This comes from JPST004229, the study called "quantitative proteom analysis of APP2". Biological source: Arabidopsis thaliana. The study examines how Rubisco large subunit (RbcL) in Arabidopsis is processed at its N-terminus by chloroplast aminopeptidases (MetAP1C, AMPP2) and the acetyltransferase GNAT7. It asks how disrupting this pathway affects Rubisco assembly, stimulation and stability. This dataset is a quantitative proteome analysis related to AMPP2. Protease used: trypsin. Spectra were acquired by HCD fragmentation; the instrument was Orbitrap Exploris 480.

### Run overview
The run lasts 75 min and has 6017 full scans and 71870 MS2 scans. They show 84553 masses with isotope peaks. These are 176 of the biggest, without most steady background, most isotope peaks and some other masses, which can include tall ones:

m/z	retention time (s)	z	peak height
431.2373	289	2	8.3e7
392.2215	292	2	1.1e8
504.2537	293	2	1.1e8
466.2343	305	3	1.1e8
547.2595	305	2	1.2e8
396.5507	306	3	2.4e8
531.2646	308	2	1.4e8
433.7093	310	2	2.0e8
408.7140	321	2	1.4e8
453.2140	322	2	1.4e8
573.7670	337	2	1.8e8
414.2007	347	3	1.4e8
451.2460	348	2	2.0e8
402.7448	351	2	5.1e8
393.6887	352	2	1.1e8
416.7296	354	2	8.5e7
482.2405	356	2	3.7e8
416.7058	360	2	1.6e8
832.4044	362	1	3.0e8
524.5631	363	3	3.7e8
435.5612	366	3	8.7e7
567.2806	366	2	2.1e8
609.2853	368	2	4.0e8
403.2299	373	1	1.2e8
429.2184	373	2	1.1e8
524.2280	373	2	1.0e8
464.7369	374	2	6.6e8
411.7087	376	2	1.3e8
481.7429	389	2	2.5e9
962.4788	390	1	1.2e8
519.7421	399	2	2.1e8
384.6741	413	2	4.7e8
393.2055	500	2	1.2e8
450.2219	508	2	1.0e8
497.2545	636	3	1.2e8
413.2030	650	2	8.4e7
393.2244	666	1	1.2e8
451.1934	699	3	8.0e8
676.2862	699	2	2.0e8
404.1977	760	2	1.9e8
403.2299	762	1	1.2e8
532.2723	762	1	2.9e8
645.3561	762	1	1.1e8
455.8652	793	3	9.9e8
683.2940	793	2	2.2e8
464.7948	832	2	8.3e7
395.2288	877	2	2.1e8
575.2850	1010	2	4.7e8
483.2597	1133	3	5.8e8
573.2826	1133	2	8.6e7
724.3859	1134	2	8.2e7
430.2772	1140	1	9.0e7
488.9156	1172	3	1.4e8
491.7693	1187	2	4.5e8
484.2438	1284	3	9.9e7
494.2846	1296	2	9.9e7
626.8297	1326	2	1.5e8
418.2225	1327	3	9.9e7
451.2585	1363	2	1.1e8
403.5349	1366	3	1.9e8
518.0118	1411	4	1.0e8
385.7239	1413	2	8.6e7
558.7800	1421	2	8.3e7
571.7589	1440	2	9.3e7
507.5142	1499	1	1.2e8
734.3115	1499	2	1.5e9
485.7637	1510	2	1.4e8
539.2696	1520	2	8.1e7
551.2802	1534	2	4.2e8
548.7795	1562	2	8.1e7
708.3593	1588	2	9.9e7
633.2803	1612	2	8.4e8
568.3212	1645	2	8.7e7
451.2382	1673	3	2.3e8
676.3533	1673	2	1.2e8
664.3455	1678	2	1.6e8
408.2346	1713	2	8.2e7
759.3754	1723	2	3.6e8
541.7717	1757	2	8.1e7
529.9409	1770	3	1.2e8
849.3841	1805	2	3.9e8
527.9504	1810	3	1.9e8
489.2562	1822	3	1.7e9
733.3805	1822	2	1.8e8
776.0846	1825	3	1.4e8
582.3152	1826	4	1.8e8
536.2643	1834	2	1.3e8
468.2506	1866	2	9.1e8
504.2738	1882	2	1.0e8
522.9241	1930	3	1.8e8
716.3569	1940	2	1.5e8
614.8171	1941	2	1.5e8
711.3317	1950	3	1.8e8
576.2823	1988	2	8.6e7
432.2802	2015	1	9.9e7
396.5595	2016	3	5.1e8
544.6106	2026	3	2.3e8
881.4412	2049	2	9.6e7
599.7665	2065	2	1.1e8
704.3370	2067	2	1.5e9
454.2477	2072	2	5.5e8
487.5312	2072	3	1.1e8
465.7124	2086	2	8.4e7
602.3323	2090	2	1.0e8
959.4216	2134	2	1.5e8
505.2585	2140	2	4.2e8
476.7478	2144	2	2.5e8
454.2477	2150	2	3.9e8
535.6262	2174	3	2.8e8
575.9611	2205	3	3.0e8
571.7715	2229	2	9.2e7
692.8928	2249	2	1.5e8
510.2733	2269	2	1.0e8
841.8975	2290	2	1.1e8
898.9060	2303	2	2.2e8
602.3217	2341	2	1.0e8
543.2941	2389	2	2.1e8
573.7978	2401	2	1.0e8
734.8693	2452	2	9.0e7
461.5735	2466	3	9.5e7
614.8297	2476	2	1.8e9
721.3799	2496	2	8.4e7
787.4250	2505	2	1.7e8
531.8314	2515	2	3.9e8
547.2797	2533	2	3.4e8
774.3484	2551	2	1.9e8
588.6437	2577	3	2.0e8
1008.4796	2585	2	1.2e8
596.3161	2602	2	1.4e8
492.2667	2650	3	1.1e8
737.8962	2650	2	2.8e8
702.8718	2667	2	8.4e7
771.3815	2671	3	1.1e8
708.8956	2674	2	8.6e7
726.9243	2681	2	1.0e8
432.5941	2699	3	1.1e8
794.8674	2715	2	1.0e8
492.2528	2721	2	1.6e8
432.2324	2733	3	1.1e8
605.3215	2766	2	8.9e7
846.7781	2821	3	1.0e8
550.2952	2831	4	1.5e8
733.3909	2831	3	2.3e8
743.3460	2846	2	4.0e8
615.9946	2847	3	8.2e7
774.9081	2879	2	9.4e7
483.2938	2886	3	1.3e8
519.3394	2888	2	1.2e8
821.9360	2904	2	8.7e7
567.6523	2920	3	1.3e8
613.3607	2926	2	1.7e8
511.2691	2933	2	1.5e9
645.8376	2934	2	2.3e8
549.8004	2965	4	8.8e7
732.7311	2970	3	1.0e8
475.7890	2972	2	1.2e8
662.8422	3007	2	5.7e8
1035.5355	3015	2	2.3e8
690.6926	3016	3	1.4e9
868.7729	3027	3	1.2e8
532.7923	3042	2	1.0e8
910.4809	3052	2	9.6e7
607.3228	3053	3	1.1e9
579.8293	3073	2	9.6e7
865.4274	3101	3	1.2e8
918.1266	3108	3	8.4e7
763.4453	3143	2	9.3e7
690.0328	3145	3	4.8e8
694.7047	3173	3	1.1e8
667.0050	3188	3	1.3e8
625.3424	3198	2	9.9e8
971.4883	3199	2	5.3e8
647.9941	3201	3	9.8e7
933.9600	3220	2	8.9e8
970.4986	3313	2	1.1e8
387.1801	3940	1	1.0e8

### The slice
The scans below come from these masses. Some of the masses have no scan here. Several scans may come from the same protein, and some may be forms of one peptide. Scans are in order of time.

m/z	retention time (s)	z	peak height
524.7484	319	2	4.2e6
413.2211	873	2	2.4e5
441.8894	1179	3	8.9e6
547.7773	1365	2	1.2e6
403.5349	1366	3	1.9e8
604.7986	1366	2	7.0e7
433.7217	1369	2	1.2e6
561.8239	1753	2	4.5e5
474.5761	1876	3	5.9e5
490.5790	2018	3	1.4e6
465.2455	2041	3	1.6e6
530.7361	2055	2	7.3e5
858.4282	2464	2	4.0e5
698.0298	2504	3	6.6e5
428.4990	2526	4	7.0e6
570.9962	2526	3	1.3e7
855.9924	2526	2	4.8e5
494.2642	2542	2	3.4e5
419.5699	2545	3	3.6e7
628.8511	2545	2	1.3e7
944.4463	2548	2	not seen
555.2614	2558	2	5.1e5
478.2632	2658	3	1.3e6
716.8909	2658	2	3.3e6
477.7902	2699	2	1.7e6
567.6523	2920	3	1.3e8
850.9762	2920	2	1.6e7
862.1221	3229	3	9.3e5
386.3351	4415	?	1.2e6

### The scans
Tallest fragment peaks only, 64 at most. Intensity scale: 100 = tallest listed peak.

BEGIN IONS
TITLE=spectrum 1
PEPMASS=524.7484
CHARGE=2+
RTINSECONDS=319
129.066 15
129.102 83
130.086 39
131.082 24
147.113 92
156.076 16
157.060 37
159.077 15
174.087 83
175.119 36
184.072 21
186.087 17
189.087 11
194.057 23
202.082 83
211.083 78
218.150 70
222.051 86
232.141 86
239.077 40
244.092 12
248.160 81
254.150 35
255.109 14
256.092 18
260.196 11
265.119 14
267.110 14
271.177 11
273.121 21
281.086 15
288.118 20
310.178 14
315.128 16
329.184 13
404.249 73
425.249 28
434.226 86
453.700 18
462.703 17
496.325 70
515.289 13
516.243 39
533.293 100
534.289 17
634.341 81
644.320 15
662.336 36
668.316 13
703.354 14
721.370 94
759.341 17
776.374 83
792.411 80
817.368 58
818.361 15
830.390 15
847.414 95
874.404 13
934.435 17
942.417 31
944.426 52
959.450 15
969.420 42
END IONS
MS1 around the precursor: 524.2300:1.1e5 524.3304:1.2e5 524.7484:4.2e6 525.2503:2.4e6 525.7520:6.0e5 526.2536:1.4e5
Fragment annotation: 129.102: y(1)-H2O | 130.086: y(1)-NH3 | 147.113: y(1) | 174.087: a(2) | 184.072: b(2)-H2O | 202.082: b(2) | 218.150: y(2) | 255.109: b(3)-H2O | 256.092: b(3)-NH3 | 273.121: b(3) | 288.118: internal-SEA | 315.128: internal-ANE | 329.184: y(3)-H2O | 434.226: y(4) | 533.293: y(5) | 644.320: y(6)-H2O | 662.336: y(6) | 776.374: y(7) | 830.390: y(8)-NH3 | 847.414: y(8)
Best candidate: NSANEVSEAK, 0.99

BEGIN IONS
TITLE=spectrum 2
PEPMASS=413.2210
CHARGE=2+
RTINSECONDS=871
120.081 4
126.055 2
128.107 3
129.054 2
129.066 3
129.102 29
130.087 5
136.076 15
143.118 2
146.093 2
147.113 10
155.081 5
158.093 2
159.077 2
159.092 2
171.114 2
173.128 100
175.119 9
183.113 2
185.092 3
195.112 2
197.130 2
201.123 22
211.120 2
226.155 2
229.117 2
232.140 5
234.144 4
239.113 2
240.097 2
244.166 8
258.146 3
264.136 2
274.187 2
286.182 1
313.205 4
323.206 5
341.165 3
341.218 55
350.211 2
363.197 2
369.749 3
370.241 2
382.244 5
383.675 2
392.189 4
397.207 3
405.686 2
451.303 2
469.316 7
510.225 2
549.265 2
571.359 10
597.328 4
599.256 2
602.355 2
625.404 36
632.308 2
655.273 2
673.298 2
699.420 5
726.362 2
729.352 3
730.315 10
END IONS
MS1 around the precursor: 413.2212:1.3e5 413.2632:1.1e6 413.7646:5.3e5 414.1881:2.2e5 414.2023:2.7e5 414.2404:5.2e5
Fragment annotation: 129.102: y(1)-H2O | 130.087: y(1)-NH3 | 136.076: imm. Y | 147.113: y(1) | 201.123: a(2) | 229.117: b(2) | 234.144: y(2) | 397.207: y(3) | 597.328: y(5) | 726.362: y(6)
Best candidate: VESIYSK, 0.60

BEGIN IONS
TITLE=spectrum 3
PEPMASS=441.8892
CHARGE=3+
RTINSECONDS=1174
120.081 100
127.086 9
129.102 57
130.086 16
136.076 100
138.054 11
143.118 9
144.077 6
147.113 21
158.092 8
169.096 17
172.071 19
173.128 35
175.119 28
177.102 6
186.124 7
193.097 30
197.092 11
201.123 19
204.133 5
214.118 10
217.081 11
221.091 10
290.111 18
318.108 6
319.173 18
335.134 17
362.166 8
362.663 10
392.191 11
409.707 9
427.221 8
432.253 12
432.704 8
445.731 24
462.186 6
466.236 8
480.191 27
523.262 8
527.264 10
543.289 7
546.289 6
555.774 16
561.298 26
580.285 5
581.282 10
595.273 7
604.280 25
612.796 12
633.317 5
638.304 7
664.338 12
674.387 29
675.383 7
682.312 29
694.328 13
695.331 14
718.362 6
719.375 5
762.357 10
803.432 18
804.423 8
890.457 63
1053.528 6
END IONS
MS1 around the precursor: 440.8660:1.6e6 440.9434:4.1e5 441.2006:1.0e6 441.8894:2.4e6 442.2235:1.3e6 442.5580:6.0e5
Fragment annotation: 129.102: y(1)-H2O | 130.086: y(1)-NH3 | 136.076: imm. Y | 147.113: y(1) | 186.124: a(2) | 197.092: b(2)-NH3 | 214.118: b(2) | 335.134: internal-NGY | 432.253: y(3) | 445.731: y(7)^2+ | 527.264: y(8)^2+ | 543.289: y(4)-H2O | 555.774: y(9)^2+ | 561.298: y(4) | 604.280: y(10)-NH3^2+ | 612.796: y(10)^2+ | 674.387: y(5) | 803.432: y(6) | 890.457: y(7) | 1053.528: y(8)
Best candidate: VNGYSEIEREK, 0.99
Another precursor seems to contribute: HGGGGGGFGGGGFGSR, 3+, precursor 440.87. Ions: 175.119: y(1) | 319.173: y(3) | 480.191: b(7) | 523.262: y(5) | 580.285: y(6) | 694.328: y(8)

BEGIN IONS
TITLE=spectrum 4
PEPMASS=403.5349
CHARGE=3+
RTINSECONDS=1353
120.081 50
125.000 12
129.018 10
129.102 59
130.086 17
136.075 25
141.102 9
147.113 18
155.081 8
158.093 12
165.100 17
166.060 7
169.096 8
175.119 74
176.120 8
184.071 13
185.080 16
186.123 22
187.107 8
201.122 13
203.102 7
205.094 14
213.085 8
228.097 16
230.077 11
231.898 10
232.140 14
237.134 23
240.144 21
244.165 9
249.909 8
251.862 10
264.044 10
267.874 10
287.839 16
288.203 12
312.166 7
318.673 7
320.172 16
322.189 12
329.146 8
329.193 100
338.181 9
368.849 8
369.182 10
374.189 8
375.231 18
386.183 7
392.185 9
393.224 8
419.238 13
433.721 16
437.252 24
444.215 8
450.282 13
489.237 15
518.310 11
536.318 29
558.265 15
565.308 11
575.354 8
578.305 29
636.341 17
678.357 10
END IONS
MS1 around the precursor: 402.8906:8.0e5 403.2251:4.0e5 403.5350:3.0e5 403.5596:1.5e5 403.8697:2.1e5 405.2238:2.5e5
Fragment annotation: 120.081: imm. F | 158.093: y(1)-NH3 | 175.119: y(1) | 176.120: y(1) isotope | 186.123: a(2) | 318.673: y(5)^2+ | 322.189: y(2) | 374.189: y(6)-H2O^2+ | 433.721: y(7)^2+ | 444.215: b(4) | 450.282: y(3) | 489.237: y(8)-H2O^2+ | 565.308: y(4) | 636.341: y(5)
Best candidate: NVETEADKFR, 0.99

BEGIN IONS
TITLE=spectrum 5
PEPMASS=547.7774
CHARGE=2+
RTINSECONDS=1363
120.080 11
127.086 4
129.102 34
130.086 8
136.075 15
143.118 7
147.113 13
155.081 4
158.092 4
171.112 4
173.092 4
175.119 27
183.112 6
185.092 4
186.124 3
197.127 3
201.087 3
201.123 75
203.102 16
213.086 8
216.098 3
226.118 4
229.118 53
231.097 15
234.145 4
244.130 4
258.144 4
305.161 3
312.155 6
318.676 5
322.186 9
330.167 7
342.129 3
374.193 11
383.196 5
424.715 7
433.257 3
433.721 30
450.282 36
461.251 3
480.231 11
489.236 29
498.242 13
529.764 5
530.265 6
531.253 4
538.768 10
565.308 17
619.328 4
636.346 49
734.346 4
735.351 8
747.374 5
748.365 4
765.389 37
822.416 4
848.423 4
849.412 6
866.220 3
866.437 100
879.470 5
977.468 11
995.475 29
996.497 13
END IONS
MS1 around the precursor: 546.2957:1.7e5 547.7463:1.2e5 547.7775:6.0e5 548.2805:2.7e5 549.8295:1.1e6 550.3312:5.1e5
Against scan 4, this peptide measures about 114.04 Da lighter. The two peak together, so the shorter may have broken off the longer in the ion source. Shared peaks include that scan's y(1), y(2), y(3), y(4), y(5), y(5)^2+ and y(7)^2+. Shifted by that mass: scan 4's b(4) to 330.167 (b(3) here).
Fragment annotation: 120.080: imm. F | 158.092: y(1)-NH3 | 173.092: internal-EA-CO | 175.119: y(1) | 201.087: internal-EA | 201.123: a(2) | 203.102: internal-ET-CO | 213.086: internal-ET-H2O | 229.118: b(2) | 231.097: internal-ET | 244.130: internal-DK | 305.161: y(2)-NH3 | 312.155: b(3)-H2O | 318.676: y(5)^2+ | 322.186: y(2) | 330.167: b(3) | 374.193: y(6)-H2O^2+ | 383.196: y(6)^2+ | 424.715: y(7)-H2O^2+ | 433.257: y(3)-NH3 | 433.721: y(7)^2+ | 450.282: y(3) | 489.236: y(8)-H2O^2+ | 498.242: y(8)^2+ | 538.768: parent-H2O^2+ | 565.308: y(4) | 636.346: y(5) | 747.374: y(6)-H2O | 748.365: y(6)-NH3 | 765.389: y(6) | 848.423: y(7)-H2O | 849.412: y(7)-NH3 | 866.437: y(7) | 977.468: y(8)-H2O | 995.475: y(8)
Best candidate: VETEADKFR, 0.99

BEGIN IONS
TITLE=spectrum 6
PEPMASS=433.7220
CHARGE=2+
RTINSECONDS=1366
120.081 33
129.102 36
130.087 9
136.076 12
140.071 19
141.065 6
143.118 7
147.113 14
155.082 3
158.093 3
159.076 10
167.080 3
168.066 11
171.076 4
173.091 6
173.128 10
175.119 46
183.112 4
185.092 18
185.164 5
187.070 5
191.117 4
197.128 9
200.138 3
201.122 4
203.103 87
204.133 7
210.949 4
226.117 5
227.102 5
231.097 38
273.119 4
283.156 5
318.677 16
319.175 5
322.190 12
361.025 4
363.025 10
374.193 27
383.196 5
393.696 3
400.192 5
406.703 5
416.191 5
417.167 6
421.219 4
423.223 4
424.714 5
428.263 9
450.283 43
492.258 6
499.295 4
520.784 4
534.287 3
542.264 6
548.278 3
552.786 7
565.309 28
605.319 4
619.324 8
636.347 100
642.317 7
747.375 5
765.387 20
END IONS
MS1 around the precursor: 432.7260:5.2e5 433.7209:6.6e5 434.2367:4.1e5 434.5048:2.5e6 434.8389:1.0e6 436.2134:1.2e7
Against scan 5, the neutral mass is about 228.11 Da lighter. Recurring here: that scan's y(1), y(2), y(3), y(4), y(5), y(5)^2+, y(6) and y(6)^2+.
Fragment annotation: 120.081: imm. F | 158.093: y(1)-NH3 | 159.076: internal-AD-CO | 175.119: y(1) | 187.070: internal-AD | 203.103: a(2) | 231.097: b(2) | 283.156: y(4)^2+ | 318.677: y(5)^2+ | 322.190: y(2) | 374.193: y(6)-H2O^2+ | 383.196: y(6)^2+ | 417.167: b(4) | 424.714: parent-H2O^2+ | 450.283: y(3) | 548.278: y(4)-NH3 | 565.309: y(4) | 619.324: y(5)-NH3 | 636.347: y(5) | 747.375: y(6)-H2O | 765.387: y(6)
Best candidate: TEADKFR, 0.99

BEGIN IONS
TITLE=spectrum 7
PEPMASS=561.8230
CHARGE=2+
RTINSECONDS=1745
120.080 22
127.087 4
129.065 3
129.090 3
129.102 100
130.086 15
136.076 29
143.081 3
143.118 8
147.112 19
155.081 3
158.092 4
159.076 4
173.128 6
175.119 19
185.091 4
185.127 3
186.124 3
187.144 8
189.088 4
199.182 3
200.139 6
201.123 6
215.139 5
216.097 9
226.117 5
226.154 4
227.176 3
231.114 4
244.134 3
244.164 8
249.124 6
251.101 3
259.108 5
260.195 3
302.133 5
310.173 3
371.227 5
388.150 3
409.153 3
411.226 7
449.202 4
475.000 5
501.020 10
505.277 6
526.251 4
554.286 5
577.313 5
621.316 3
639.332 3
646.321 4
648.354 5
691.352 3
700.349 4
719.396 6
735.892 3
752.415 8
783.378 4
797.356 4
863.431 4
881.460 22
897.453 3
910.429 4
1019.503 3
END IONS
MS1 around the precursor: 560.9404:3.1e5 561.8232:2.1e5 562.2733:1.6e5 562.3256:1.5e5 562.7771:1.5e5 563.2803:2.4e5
Fragment annotation: 129.102: y(1)-H2O | 130.086: y(1)-NH3 | 136.076: imm. Y | 147.112: y(1) | 310.173: y(2) | 371.227: b(3) | 411.226: y(3) | 505.277: y(8)^2+ | 526.251: y(4) | 621.316: y(5)-H2O | 639.332: y(5) | 752.415: y(6) | 881.460: y(7)
Best candidate: LKELIDTYK, 0.99

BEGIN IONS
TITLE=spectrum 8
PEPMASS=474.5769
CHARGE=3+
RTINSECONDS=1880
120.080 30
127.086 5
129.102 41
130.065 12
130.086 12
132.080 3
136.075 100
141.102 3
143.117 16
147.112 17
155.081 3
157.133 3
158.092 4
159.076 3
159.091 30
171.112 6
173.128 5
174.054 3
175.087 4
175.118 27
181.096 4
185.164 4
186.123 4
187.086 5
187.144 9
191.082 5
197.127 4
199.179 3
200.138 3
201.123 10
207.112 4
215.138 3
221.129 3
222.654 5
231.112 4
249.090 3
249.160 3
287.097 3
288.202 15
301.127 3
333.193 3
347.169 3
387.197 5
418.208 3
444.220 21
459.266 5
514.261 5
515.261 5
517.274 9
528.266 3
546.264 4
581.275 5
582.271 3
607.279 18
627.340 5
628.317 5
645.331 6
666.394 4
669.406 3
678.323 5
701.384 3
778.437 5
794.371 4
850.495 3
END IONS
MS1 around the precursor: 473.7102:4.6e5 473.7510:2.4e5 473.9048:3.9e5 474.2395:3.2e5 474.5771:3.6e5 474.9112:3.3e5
Fragment annotation: 136.075: imm. Y | 158.092: y(1)-NH3 | 159.091: imm. W | 175.118: y(1) | 200.138: b(2) | 288.202: y(2) | 418.208: b(3) | 444.220: b(7)-H2O^2+ | 515.261: b(4) | 517.274: y(4) | 645.331: y(5) | 678.323: b(5)
Best candidate: KAW(diox)PYVQNDLR, 0.90

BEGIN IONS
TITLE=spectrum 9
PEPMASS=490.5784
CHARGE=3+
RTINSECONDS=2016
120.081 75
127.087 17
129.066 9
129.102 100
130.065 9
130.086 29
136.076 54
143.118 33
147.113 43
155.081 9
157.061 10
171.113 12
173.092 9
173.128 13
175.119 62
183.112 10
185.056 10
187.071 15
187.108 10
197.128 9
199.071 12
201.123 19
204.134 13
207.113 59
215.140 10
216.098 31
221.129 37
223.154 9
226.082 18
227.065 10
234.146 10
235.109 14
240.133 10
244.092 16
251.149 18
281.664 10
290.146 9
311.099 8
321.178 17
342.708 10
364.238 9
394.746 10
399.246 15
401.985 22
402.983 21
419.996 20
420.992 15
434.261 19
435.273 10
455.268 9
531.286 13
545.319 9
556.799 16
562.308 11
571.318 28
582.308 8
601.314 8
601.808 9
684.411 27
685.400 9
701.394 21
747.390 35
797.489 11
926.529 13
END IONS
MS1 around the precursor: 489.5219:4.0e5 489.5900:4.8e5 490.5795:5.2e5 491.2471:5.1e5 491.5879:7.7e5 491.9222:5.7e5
Fragment annotation: 129.102: y(1)-H2O | 130.086: y(1)-NH3 | 147.113: y(1) | 216.098: a(2) | 226.082: b(2)-H2O | 227.065: b(2)-NH3 | 234.146: y(2) | 244.092: b(2) | 321.178: y(3) | 342.708: y(6)^2+ | 399.246: y(7)^2+ | 434.261: y(4) | 556.799: y(10)^2+ | 571.318: y(5) | 684.411: y(6) | 797.489: y(7) | 926.529: y(8)
Best candidate: NENGEELLHLSSK, 0.99

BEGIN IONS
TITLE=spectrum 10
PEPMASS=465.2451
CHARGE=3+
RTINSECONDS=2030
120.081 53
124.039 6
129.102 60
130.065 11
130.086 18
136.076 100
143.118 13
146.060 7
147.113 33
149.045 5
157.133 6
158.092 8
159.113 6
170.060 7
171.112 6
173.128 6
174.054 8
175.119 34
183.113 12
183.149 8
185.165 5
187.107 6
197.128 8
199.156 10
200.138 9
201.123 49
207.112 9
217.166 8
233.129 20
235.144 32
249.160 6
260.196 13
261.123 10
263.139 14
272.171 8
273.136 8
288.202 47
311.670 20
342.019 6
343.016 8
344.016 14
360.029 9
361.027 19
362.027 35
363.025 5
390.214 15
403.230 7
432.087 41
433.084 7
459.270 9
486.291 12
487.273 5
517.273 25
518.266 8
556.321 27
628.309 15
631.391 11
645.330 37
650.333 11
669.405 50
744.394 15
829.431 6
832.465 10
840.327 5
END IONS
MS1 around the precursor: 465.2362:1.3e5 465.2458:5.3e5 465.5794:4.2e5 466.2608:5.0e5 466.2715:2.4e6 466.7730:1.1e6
Compared with scan 8, this peptide measures about 28.00 Da lighter. The peaks in common include scan 8's b(2), y(1), y(2), y(4) and y(5). Shifted by that mass: scan 8's b(3) to 390.214, b(4) to 487.273, b(5) to 650.333.
Fragment annotation: 136.076: imm. Y | 158.092: y(1)-NH3 | 175.119: y(1) | 183.113: b(2)-NH3 | 200.138: b(2) | 288.202: y(2) | 390.214: b(3) | 403.230: y(3) | 459.270: a(4) | 487.273: b(4) | 517.273: y(4) | 628.309: y(5)-NH3 | 645.330: y(5) | 650.333: b(5) | 744.394: y(6)
Best candidate: KAW(kyn)PYVQNDLR, 0.90

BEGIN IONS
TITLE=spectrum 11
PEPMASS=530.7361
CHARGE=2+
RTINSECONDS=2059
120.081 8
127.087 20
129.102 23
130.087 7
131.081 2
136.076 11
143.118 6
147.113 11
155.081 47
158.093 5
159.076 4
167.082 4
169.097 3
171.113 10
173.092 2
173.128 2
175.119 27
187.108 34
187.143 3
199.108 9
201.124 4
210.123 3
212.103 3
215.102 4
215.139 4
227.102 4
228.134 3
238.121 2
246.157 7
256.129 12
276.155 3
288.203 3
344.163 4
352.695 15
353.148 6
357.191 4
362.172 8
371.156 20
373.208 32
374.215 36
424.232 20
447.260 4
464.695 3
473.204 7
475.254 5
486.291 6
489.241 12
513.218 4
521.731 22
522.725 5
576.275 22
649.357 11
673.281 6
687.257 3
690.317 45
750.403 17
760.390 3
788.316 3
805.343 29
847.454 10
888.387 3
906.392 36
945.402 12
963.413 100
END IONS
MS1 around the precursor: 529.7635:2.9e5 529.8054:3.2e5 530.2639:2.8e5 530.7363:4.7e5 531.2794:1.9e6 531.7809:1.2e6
Fragment annotation: 127.087: a(2) | 131.081: internal-GT-CO | 155.081: b(2) | 158.093: y(1)-NH3 | 159.076: internal-GT | 175.119: y(1) | 228.134: a(3) | 238.121: b(3)-H2O | 246.157: y(2) | 256.129: b(3) | 353.148: b(4)-H2O | 357.191: y(3)-NH3 | 371.156: b(4) | 374.215: y(3) | 473.204: y(9)-H2O^2+ | 489.241: y(4) | 521.731: parent-H2O^2+ | 576.275: y(5) | 687.257: b(7) | 690.317: y(6) | 788.316: y(7)-NH3 | 805.343: y(7) | 888.387: y(8)-H2O | 906.392: y(8) | 945.402: y(9)-H2O | 963.413: y(9)
Best candidate: PGTDNSDQAR, 0.99

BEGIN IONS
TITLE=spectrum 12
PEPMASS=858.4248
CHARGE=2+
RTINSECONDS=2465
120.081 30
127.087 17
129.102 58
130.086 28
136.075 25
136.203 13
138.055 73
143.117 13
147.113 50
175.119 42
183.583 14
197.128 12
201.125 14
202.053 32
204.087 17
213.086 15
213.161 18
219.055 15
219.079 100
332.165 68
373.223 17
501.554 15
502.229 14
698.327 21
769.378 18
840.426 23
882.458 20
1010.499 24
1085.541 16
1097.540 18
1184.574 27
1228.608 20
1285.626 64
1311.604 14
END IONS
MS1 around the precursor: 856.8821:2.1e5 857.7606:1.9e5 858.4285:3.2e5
Fragment annotation: 129.102: y(1)-H2O | 130.086: y(1)-NH3 | 136.075: imm. Y | 147.113: y(1) | 201.125: internal-VT | 213.161: internal-LV | 219.079: b(2) | 332.165: b(3) | 698.327: y(6) | 769.378: y(7) | 882.458: y(8) | 1010.499: y(9) | 1097.540: y(10) | 1184.574: y(11) | 1285.626: y(12)
Best candidate: AM(ox)LVTSSQLASYDSVK, 0.90

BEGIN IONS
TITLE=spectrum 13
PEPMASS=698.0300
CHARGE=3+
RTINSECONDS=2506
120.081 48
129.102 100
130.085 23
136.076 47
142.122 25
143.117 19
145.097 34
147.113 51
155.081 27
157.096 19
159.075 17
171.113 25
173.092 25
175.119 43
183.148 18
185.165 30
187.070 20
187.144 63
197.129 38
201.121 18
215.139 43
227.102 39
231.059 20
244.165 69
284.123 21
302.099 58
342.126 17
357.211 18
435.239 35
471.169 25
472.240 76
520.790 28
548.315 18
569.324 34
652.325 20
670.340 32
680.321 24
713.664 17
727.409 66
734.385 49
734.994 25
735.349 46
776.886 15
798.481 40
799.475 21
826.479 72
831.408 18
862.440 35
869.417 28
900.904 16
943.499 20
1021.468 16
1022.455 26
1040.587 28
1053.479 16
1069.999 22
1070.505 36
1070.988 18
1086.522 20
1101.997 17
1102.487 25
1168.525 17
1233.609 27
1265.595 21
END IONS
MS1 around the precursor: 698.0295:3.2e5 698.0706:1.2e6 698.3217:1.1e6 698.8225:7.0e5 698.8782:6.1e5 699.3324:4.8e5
Fragment annotation: 129.102: y(1)-H2O | 130.085: y(1)-NH3 | 136.076: imm. Y | 147.113: y(1) | 244.165: y(2) | 727.409: b(7) | 798.481: a(8) | 826.479: b(8) | 831.408: y(8) | 1265.595: y(12)
Best candidate: GRLELSAVPSSYSSGQLDPK selected as M+1, 0.85

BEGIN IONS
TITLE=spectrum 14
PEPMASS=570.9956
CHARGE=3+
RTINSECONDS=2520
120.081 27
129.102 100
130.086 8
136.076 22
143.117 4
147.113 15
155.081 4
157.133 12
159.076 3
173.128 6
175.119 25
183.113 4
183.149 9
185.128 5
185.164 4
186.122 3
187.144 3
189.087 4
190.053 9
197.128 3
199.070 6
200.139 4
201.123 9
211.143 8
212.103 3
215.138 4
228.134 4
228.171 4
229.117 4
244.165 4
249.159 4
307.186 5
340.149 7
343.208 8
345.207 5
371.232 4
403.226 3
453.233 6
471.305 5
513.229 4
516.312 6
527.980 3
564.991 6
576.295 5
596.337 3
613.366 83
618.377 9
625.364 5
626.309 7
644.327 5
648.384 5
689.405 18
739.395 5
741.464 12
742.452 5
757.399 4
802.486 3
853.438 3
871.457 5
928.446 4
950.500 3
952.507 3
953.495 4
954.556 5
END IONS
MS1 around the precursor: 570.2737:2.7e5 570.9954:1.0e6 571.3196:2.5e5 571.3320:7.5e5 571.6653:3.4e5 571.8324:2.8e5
Fragment annotation: 175.119: y(1) | 189.087: a(2) | 199.070: b(2)-H2O | 307.186: y(5)^2+ | 371.232: y(6)^2+ | 403.226: y(3) | 513.229: b(5)-H2O | 516.312: y(4) | 527.980: y(14)^3+ | 564.991: parent-H2O^3+ | 596.337: y(5)-NH3 | 613.366: y(5) | 626.309: b(6)-H2O | 644.327: b(6) | 648.384: y(11)^2+ | 739.395: b(7)-H2O | 741.464: y(6) | 757.399: b(7) | 853.438: b(8)-H2O | 871.457: b(8) | 952.507: b(9)-H2O | 953.495: b(9)-NH3 | 954.556: y(8)
Best candidate: ESAKDIINVKPLIDR, 0.99

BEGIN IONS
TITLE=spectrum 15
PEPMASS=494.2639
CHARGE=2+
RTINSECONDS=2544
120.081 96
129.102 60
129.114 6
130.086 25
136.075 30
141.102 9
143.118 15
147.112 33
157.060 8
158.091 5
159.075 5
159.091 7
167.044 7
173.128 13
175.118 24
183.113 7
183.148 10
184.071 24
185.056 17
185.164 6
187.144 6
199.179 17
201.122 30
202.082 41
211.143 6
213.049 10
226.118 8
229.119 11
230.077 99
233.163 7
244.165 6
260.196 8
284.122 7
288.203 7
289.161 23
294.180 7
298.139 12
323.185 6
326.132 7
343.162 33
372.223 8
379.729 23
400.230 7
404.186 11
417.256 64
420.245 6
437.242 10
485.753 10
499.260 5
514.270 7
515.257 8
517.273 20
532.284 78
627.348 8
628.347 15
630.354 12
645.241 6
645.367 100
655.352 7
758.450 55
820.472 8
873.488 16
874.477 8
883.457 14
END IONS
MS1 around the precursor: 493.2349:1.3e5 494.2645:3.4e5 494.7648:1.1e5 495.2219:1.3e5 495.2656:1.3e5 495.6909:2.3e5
Fragment annotation: 129.102: y(1)-H2O | 129.114: imm. R | 130.086: y(1)-NH3 | 147.112: y(1) | 201.122: internal-DL-CO | 202.082: a(2) | 213.049: b(2)-NH3 | 229.119: internal-DL | 230.077: b(2) | 323.185: y(5)^2+ | 326.132: b(3)-NH3 | 343.162: b(3) | 379.729: y(6)^2+ | 400.230: y(3)-NH3 | 417.256: y(3) | 437.242: y(7)^2+ | 485.753: parent-NH3^2+ | 499.260: internal-LDNR | 514.270: y(4)-H2O | 515.257: y(4)-NH3 | 532.284: y(4) | 645.367: y(5) | 758.450: y(6)
Best candidate: NDLLDNRK, 0.99

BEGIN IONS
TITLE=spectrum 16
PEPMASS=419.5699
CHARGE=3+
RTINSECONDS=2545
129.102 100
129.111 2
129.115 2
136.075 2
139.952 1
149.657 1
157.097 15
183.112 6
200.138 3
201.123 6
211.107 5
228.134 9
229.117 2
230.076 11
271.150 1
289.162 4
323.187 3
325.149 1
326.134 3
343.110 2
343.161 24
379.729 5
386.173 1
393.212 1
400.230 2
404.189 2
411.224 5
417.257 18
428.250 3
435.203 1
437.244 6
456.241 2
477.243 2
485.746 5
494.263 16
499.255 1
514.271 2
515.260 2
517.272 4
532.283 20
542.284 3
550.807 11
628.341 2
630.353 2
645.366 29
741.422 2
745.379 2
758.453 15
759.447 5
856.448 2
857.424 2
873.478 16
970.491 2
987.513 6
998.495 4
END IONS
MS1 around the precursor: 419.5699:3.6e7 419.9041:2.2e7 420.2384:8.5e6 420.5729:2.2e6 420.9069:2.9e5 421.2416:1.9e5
Against scan 15, this peptide measures about 269.17 Da heavier. Shared peaks include scan 15's y(3), y(4), y(5), y(5)^2+, y(6), y(6)^2+ and y(7)^2+. Shifted by that mass: scan 15's b(2) to 499.255 (b(5) here).
Fragment annotation: 129.102: a(2) | 129.115: imm. R | 157.097: b(2) | 200.138: internal-LN-CO | 201.123: internal-DL-CO | 228.134: internal-LN | 229.117: internal-DL | 230.076: internal-ND | 271.150: internal-NR | 323.187: y(5)^2+ | 343.161: internal-LND | 379.729: y(6)^2+ | 400.230: y(3)-NH3 | 417.257: y(3) | 437.244: y(7)^2+ | 456.241: internal-LNDL | 485.746: y(8)-NH3^2+ | 494.263: y(8)^2+ | 499.255: b(5) | 514.271: y(4)-H2O | 515.260: y(4)-NH3 | 532.283: y(4) | 550.807: y(9)^2+ | 628.341: y(5)-NH3 | 645.366: y(5) | 741.422: y(6)-NH3 | 758.453: y(6) | 856.448: y(7)-NH3 | 873.478: y(7) | 970.491: y(8)-NH3 | 987.513: y(8)
Best candidate: GVLNDLLDNRK, 0.99

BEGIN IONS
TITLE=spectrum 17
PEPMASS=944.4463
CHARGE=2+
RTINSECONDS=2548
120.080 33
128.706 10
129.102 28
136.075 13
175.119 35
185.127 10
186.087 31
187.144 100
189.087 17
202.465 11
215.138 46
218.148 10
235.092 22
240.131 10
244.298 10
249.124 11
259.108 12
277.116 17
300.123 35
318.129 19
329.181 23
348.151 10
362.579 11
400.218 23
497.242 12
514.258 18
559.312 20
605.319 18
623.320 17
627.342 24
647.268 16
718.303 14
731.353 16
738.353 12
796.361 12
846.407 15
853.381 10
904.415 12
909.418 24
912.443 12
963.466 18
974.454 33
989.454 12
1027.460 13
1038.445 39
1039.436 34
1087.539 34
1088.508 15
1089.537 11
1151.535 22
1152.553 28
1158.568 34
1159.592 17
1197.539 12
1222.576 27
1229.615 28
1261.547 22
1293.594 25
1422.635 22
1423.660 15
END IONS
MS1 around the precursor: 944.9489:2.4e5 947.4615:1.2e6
Fragment annotation: 120.080: imm. F | 187.144: a(2) | 215.138: b(2) | 235.092: y(2) | 329.181: b(3) | 400.218: b(4) | 497.242: b(5)-NH3 | 514.258: b(5) | 605.319: y(5) | 627.342: b(6) | 853.381: y(7) | 912.443: parent-CH4SO^2+ | 1197.539: y(11)-CH4SO | 1261.547: y(11)
Best candidate: TINANIGM(ox)FGTM(ox)KEITD, 0.99

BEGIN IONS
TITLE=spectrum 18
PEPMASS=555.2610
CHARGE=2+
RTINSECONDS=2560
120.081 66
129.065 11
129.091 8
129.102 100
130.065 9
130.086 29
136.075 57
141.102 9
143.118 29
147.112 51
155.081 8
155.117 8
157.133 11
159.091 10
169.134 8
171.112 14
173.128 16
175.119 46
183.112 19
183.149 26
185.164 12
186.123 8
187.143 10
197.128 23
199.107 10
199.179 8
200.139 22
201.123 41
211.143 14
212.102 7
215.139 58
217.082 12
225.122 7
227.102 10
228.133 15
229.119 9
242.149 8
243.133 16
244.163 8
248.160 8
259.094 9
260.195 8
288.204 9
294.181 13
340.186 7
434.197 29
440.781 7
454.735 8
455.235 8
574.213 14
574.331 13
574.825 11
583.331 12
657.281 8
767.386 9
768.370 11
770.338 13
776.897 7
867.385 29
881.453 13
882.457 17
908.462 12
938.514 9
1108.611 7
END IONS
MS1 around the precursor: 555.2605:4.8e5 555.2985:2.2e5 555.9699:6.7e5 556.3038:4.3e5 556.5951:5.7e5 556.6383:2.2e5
Fragment annotation: 120.081: imm. F | 129.102: y(1)-H2O | 130.086: y(1)-NH3 | 147.112: y(1) | 159.091: imm. W | 215.139: a(2) | 225.122: b(2)-H2O | 243.133: b(2) | 294.181: y(2) | 340.186: b(3) | 434.197: y(6)^2+ | 574.213: internal-PEW(diox)E | 770.338: y(5) | 867.385: y(6)
Best candidate: ELPEW(diox)EFK, 0.85

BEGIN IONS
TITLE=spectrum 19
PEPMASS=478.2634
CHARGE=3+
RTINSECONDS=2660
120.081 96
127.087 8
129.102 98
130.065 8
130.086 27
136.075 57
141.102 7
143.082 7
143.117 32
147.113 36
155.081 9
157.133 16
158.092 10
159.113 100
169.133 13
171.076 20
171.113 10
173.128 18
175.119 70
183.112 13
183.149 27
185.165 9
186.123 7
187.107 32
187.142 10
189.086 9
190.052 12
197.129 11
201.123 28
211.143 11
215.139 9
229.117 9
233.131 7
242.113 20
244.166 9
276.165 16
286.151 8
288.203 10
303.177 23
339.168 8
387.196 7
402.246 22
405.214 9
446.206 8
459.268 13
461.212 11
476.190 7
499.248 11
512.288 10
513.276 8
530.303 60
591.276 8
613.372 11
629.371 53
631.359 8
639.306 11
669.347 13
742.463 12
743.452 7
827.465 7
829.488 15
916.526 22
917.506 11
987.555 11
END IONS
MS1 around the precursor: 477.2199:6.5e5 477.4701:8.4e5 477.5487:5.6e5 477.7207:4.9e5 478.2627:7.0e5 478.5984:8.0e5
Fragment annotation: 158.092: y(1)-NH3 | 159.113: a(2) | 175.119: y(1) | 187.107: b(2) | 288.203: y(2) | 402.246: y(3) | 499.248: b(6)-H2O | 513.276: y(4)-NH3 | 530.303: y(4) | 629.371: y(5) | 742.463: y(6) | 829.488: y(7) | 916.526: y(8) | 987.555: y(9)
Best candidate: SVSTAASSLVQNLR, 0.99

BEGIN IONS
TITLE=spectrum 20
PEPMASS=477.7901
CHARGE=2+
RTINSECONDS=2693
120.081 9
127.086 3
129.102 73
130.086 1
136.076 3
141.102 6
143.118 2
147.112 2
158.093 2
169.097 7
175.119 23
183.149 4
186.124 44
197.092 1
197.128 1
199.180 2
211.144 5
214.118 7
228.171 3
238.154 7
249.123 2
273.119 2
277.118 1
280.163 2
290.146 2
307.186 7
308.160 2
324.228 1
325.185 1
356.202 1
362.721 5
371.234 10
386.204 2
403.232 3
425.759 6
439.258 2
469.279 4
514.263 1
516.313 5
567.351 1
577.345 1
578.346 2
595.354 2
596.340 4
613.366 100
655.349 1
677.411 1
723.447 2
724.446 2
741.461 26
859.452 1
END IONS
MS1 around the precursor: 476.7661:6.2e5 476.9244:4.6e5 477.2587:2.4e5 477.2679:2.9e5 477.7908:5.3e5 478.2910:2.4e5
Compared with scan 14, the neutral mass is about 756.40 Da lighter. The peaks in common include scan 14's y(1), y(3), y(4), y(5), y(5)^2+, y(6) and y(6)^2+.
Fragment annotation: 158.093: y(1)-NH3 | 175.119: y(1) | 183.149: internal-PL-CO | 186.124: a(2) | 197.092: b(2)-NH3 | 211.144: internal-PL | 214.118: b(2) | 228.171: internal-VK | 273.119: y(2)-NH3 | 290.146: y(2) | 307.186: y(5)^2+ | 324.228: internal-PLI | 325.185: b(3)-NH3 | 362.721: y(6)-NH3^2+ | 371.234: y(6)^2+ | 386.204: y(3)-NH3 | 403.232: y(3) | 439.258: internal-PLID | 469.279: parent-NH3^2+ | 516.313: y(4) | 595.354: y(5)-H2O | 596.340: y(5)-NH3 | 613.366: y(5) | 723.447: y(6)-H2O | 741.461: y(6)
Best candidate: NVKPLIDR, 0.99

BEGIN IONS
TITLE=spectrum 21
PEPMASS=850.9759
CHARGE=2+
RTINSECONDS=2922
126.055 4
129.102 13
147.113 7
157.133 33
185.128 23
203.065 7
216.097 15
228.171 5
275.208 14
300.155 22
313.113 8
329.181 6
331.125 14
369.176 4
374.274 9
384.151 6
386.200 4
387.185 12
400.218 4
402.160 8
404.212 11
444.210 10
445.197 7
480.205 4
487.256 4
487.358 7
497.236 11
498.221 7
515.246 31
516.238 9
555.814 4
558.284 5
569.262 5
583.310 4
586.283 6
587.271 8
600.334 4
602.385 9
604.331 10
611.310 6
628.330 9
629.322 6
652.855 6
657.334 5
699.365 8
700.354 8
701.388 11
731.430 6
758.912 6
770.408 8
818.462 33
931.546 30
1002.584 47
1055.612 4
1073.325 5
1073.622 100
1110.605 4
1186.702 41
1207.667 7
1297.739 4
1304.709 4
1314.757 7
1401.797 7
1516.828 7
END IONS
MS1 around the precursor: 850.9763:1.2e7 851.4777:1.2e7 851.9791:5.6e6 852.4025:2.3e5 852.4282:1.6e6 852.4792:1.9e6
Fragment annotation: 129.102: y(1)-H2O | 147.113: y(1) | 157.133: a(2) | 185.128: b(2) | 203.065: internal-DS | 216.097: internal-SQ | 228.171: internal-VK | 275.208: y(2) | 300.155: b(3) | 313.113: internal-DSQ-H2O | 329.181: internal-SQI | 331.125: internal-DSQ | 369.176: b(4)-H2O | 374.274: y(3) | 387.185: b(4) | 400.218: internal-SQIA | 444.210: internal-LDSQ | 487.358: y(4) | 497.236: b(5)-H2O | 498.221: b(5)-NH3 | 515.246: b(5) | 600.334: a(6) | 602.385: y(5) | 611.310: b(6)-NH3 | 628.330: b(6) | 699.365: b(7) | 731.430: y(6) | 758.912: y(14)^2+ | 770.408: b(8) | 818.462: y(7) | 931.546: y(8) | 1002.584: y(9) | 1055.612: y(10)-H2O | 1073.622: y(10) | 1186.702: y(11) | 1297.739: y(12)-NH3 | 1314.757: y(12) | 1401.797: y(13) | 1516.828: y(14)
Best candidate: ALDSQIAALSEDIVKK, 0.99

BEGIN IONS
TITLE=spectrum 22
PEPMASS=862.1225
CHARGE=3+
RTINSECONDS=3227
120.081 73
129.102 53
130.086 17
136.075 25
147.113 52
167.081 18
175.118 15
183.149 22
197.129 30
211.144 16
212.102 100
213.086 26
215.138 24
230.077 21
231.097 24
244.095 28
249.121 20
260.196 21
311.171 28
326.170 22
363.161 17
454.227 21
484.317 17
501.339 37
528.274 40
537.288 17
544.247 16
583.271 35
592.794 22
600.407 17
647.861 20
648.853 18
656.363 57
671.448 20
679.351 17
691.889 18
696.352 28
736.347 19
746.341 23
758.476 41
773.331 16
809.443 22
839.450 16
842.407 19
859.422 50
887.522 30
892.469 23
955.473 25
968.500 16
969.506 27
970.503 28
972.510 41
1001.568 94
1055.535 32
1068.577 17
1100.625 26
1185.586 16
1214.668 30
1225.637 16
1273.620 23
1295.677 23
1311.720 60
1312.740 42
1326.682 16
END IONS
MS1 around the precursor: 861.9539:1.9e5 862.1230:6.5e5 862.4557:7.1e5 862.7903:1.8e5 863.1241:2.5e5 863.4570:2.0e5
Fragment annotation: 129.102: y(1)-H2O | 130.086: y(1)-NH3 | 136.075: imm. Y | 147.113: y(1) | 183.149: internal-PL-CO | 197.129: internal-LT-H2O | 211.144: internal-PL | 212.102: internal-PN | 213.086: internal-TE-H2O | 215.138: internal-LT | 231.097: internal-TE | 260.196: y(2) | 311.171: internal-PNV | 454.227: internal-PLNE | 484.317: y(4)-NH3 | 501.339: y(4) | 583.271: internal-PLNEE | 600.407: y(5) | 647.861: y(12)-NH3^2+ | 656.363: y(12)^2+ | 671.448: y(6) | 691.889: y(13)^2+ | 696.352: internal-PLNEEL | 746.341: b(6) | 758.476: y(7) | 842.407: b(7)-NH3 | 859.422: b(7) | 887.522: y(8) | 955.473: b(8)-NH3 | 972.510: b(8) | 1001.568: y(9) | 1055.535: b(9)-H2O | 1100.625: y(10) | 1185.586: b(10)-NH3 | 1214.668: y(11) | 1273.620: b(11) | 1311.720: y(12)
Best candidate: YPLNEELLTEAPNVNESAVQLIK, 0.99

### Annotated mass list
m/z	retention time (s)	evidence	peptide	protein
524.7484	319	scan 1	NSANEVSEAK	AED1
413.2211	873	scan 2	VESIYSK (uncertain)	AED1, if the peptide is right
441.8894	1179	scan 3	VNGYSEIEREK	atpF
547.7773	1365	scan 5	VETEADKFR	atpF
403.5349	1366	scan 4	NVETEADKFR	atpF
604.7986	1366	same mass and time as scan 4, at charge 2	NVETEADKFR	atpF
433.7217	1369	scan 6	TEADKFR	atpF
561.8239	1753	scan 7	LKELIDTYK	SIR
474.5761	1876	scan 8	KAW(diox)PYVQNDLR	PSBQ1 (or a close relative)
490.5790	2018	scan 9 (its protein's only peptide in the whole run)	NENGEELLHLSSK	glucose-6-phosphate 1-epimerase (A0A178UC08) (rests on one peptide)
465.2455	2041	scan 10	KAW(kyn)PYVQNDLR	PSBQ1 (or a close relative)
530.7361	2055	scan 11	PGTDNSDQAR	a variant or close relative of PSBQ1
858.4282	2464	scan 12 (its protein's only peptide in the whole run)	AM(ox)LVTSSQLASYDSVK	PUMP5 (rests on one peptide)
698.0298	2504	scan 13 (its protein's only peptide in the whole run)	GRLELSAVPSSYSSGQLDPK selected as M+1	glucose-6-phosphate 1-epimerase (A0A178UC08) (rests on one peptide)
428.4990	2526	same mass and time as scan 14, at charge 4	ESAKDIINVKPLIDR	PSBQ1
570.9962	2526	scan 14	ESAKDIINVKPLIDR	PSBQ1
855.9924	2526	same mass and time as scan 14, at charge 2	ESAKDIINVKPLIDR	PSBQ1
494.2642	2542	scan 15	NDLLDNRK	atpF
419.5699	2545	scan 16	GVLNDLLDNRK	atpF
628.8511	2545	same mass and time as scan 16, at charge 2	GVLNDLLDNRK	atpF
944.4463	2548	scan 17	TINANIGM(ox)FGTM(ox)KEITD	atpF
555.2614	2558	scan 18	ELPEW(diox)EFK	SIR
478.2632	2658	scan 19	SVSTAASSLVQNLR	F13G24.260
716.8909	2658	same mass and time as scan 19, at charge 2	SVSTAASSLVQNLR	F13G24.260
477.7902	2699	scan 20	NVKPLIDR	PSBQ1
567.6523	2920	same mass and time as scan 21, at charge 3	ALDSQIAALSEDIVKK	PDE334
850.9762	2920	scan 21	ALDSQIAALSEDIVKK	PDE334
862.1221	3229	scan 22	YPLNEELLTEAPNVNESAVQLIK	SIR
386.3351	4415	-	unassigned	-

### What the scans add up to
- Scans 3, 4, 5, 6, 15, 16 and 17: 7 peptides of ATP synthase subunit b, chloroplastic (atpF, P56759). These scans cover residues 47-57, 87-107 and 168-184 of its 184 residues.
- Scans 7, 18 and 22: 3 peptides of Assimilatory sulfite reductase (ferredoxin), chloroplastic (SIR, Q9LZ66). These scans cover residues 89-111, 407-414 and 630-638 of its 642 residues.
- Scans 8, 10, 11, 14 and 20: 4 peptides of Oxygen-evolving enhancer protein 3-1, chloroplastic (PSBQ1, Q9XFT3) or of its close relatives.
- Scans 9 and 13: 2 peptides of glucose-6-phosphate 1-epimerase (At5g57330, A0A178UC08). These scans cover residues 44-56 and 289-308 of its 312 residues.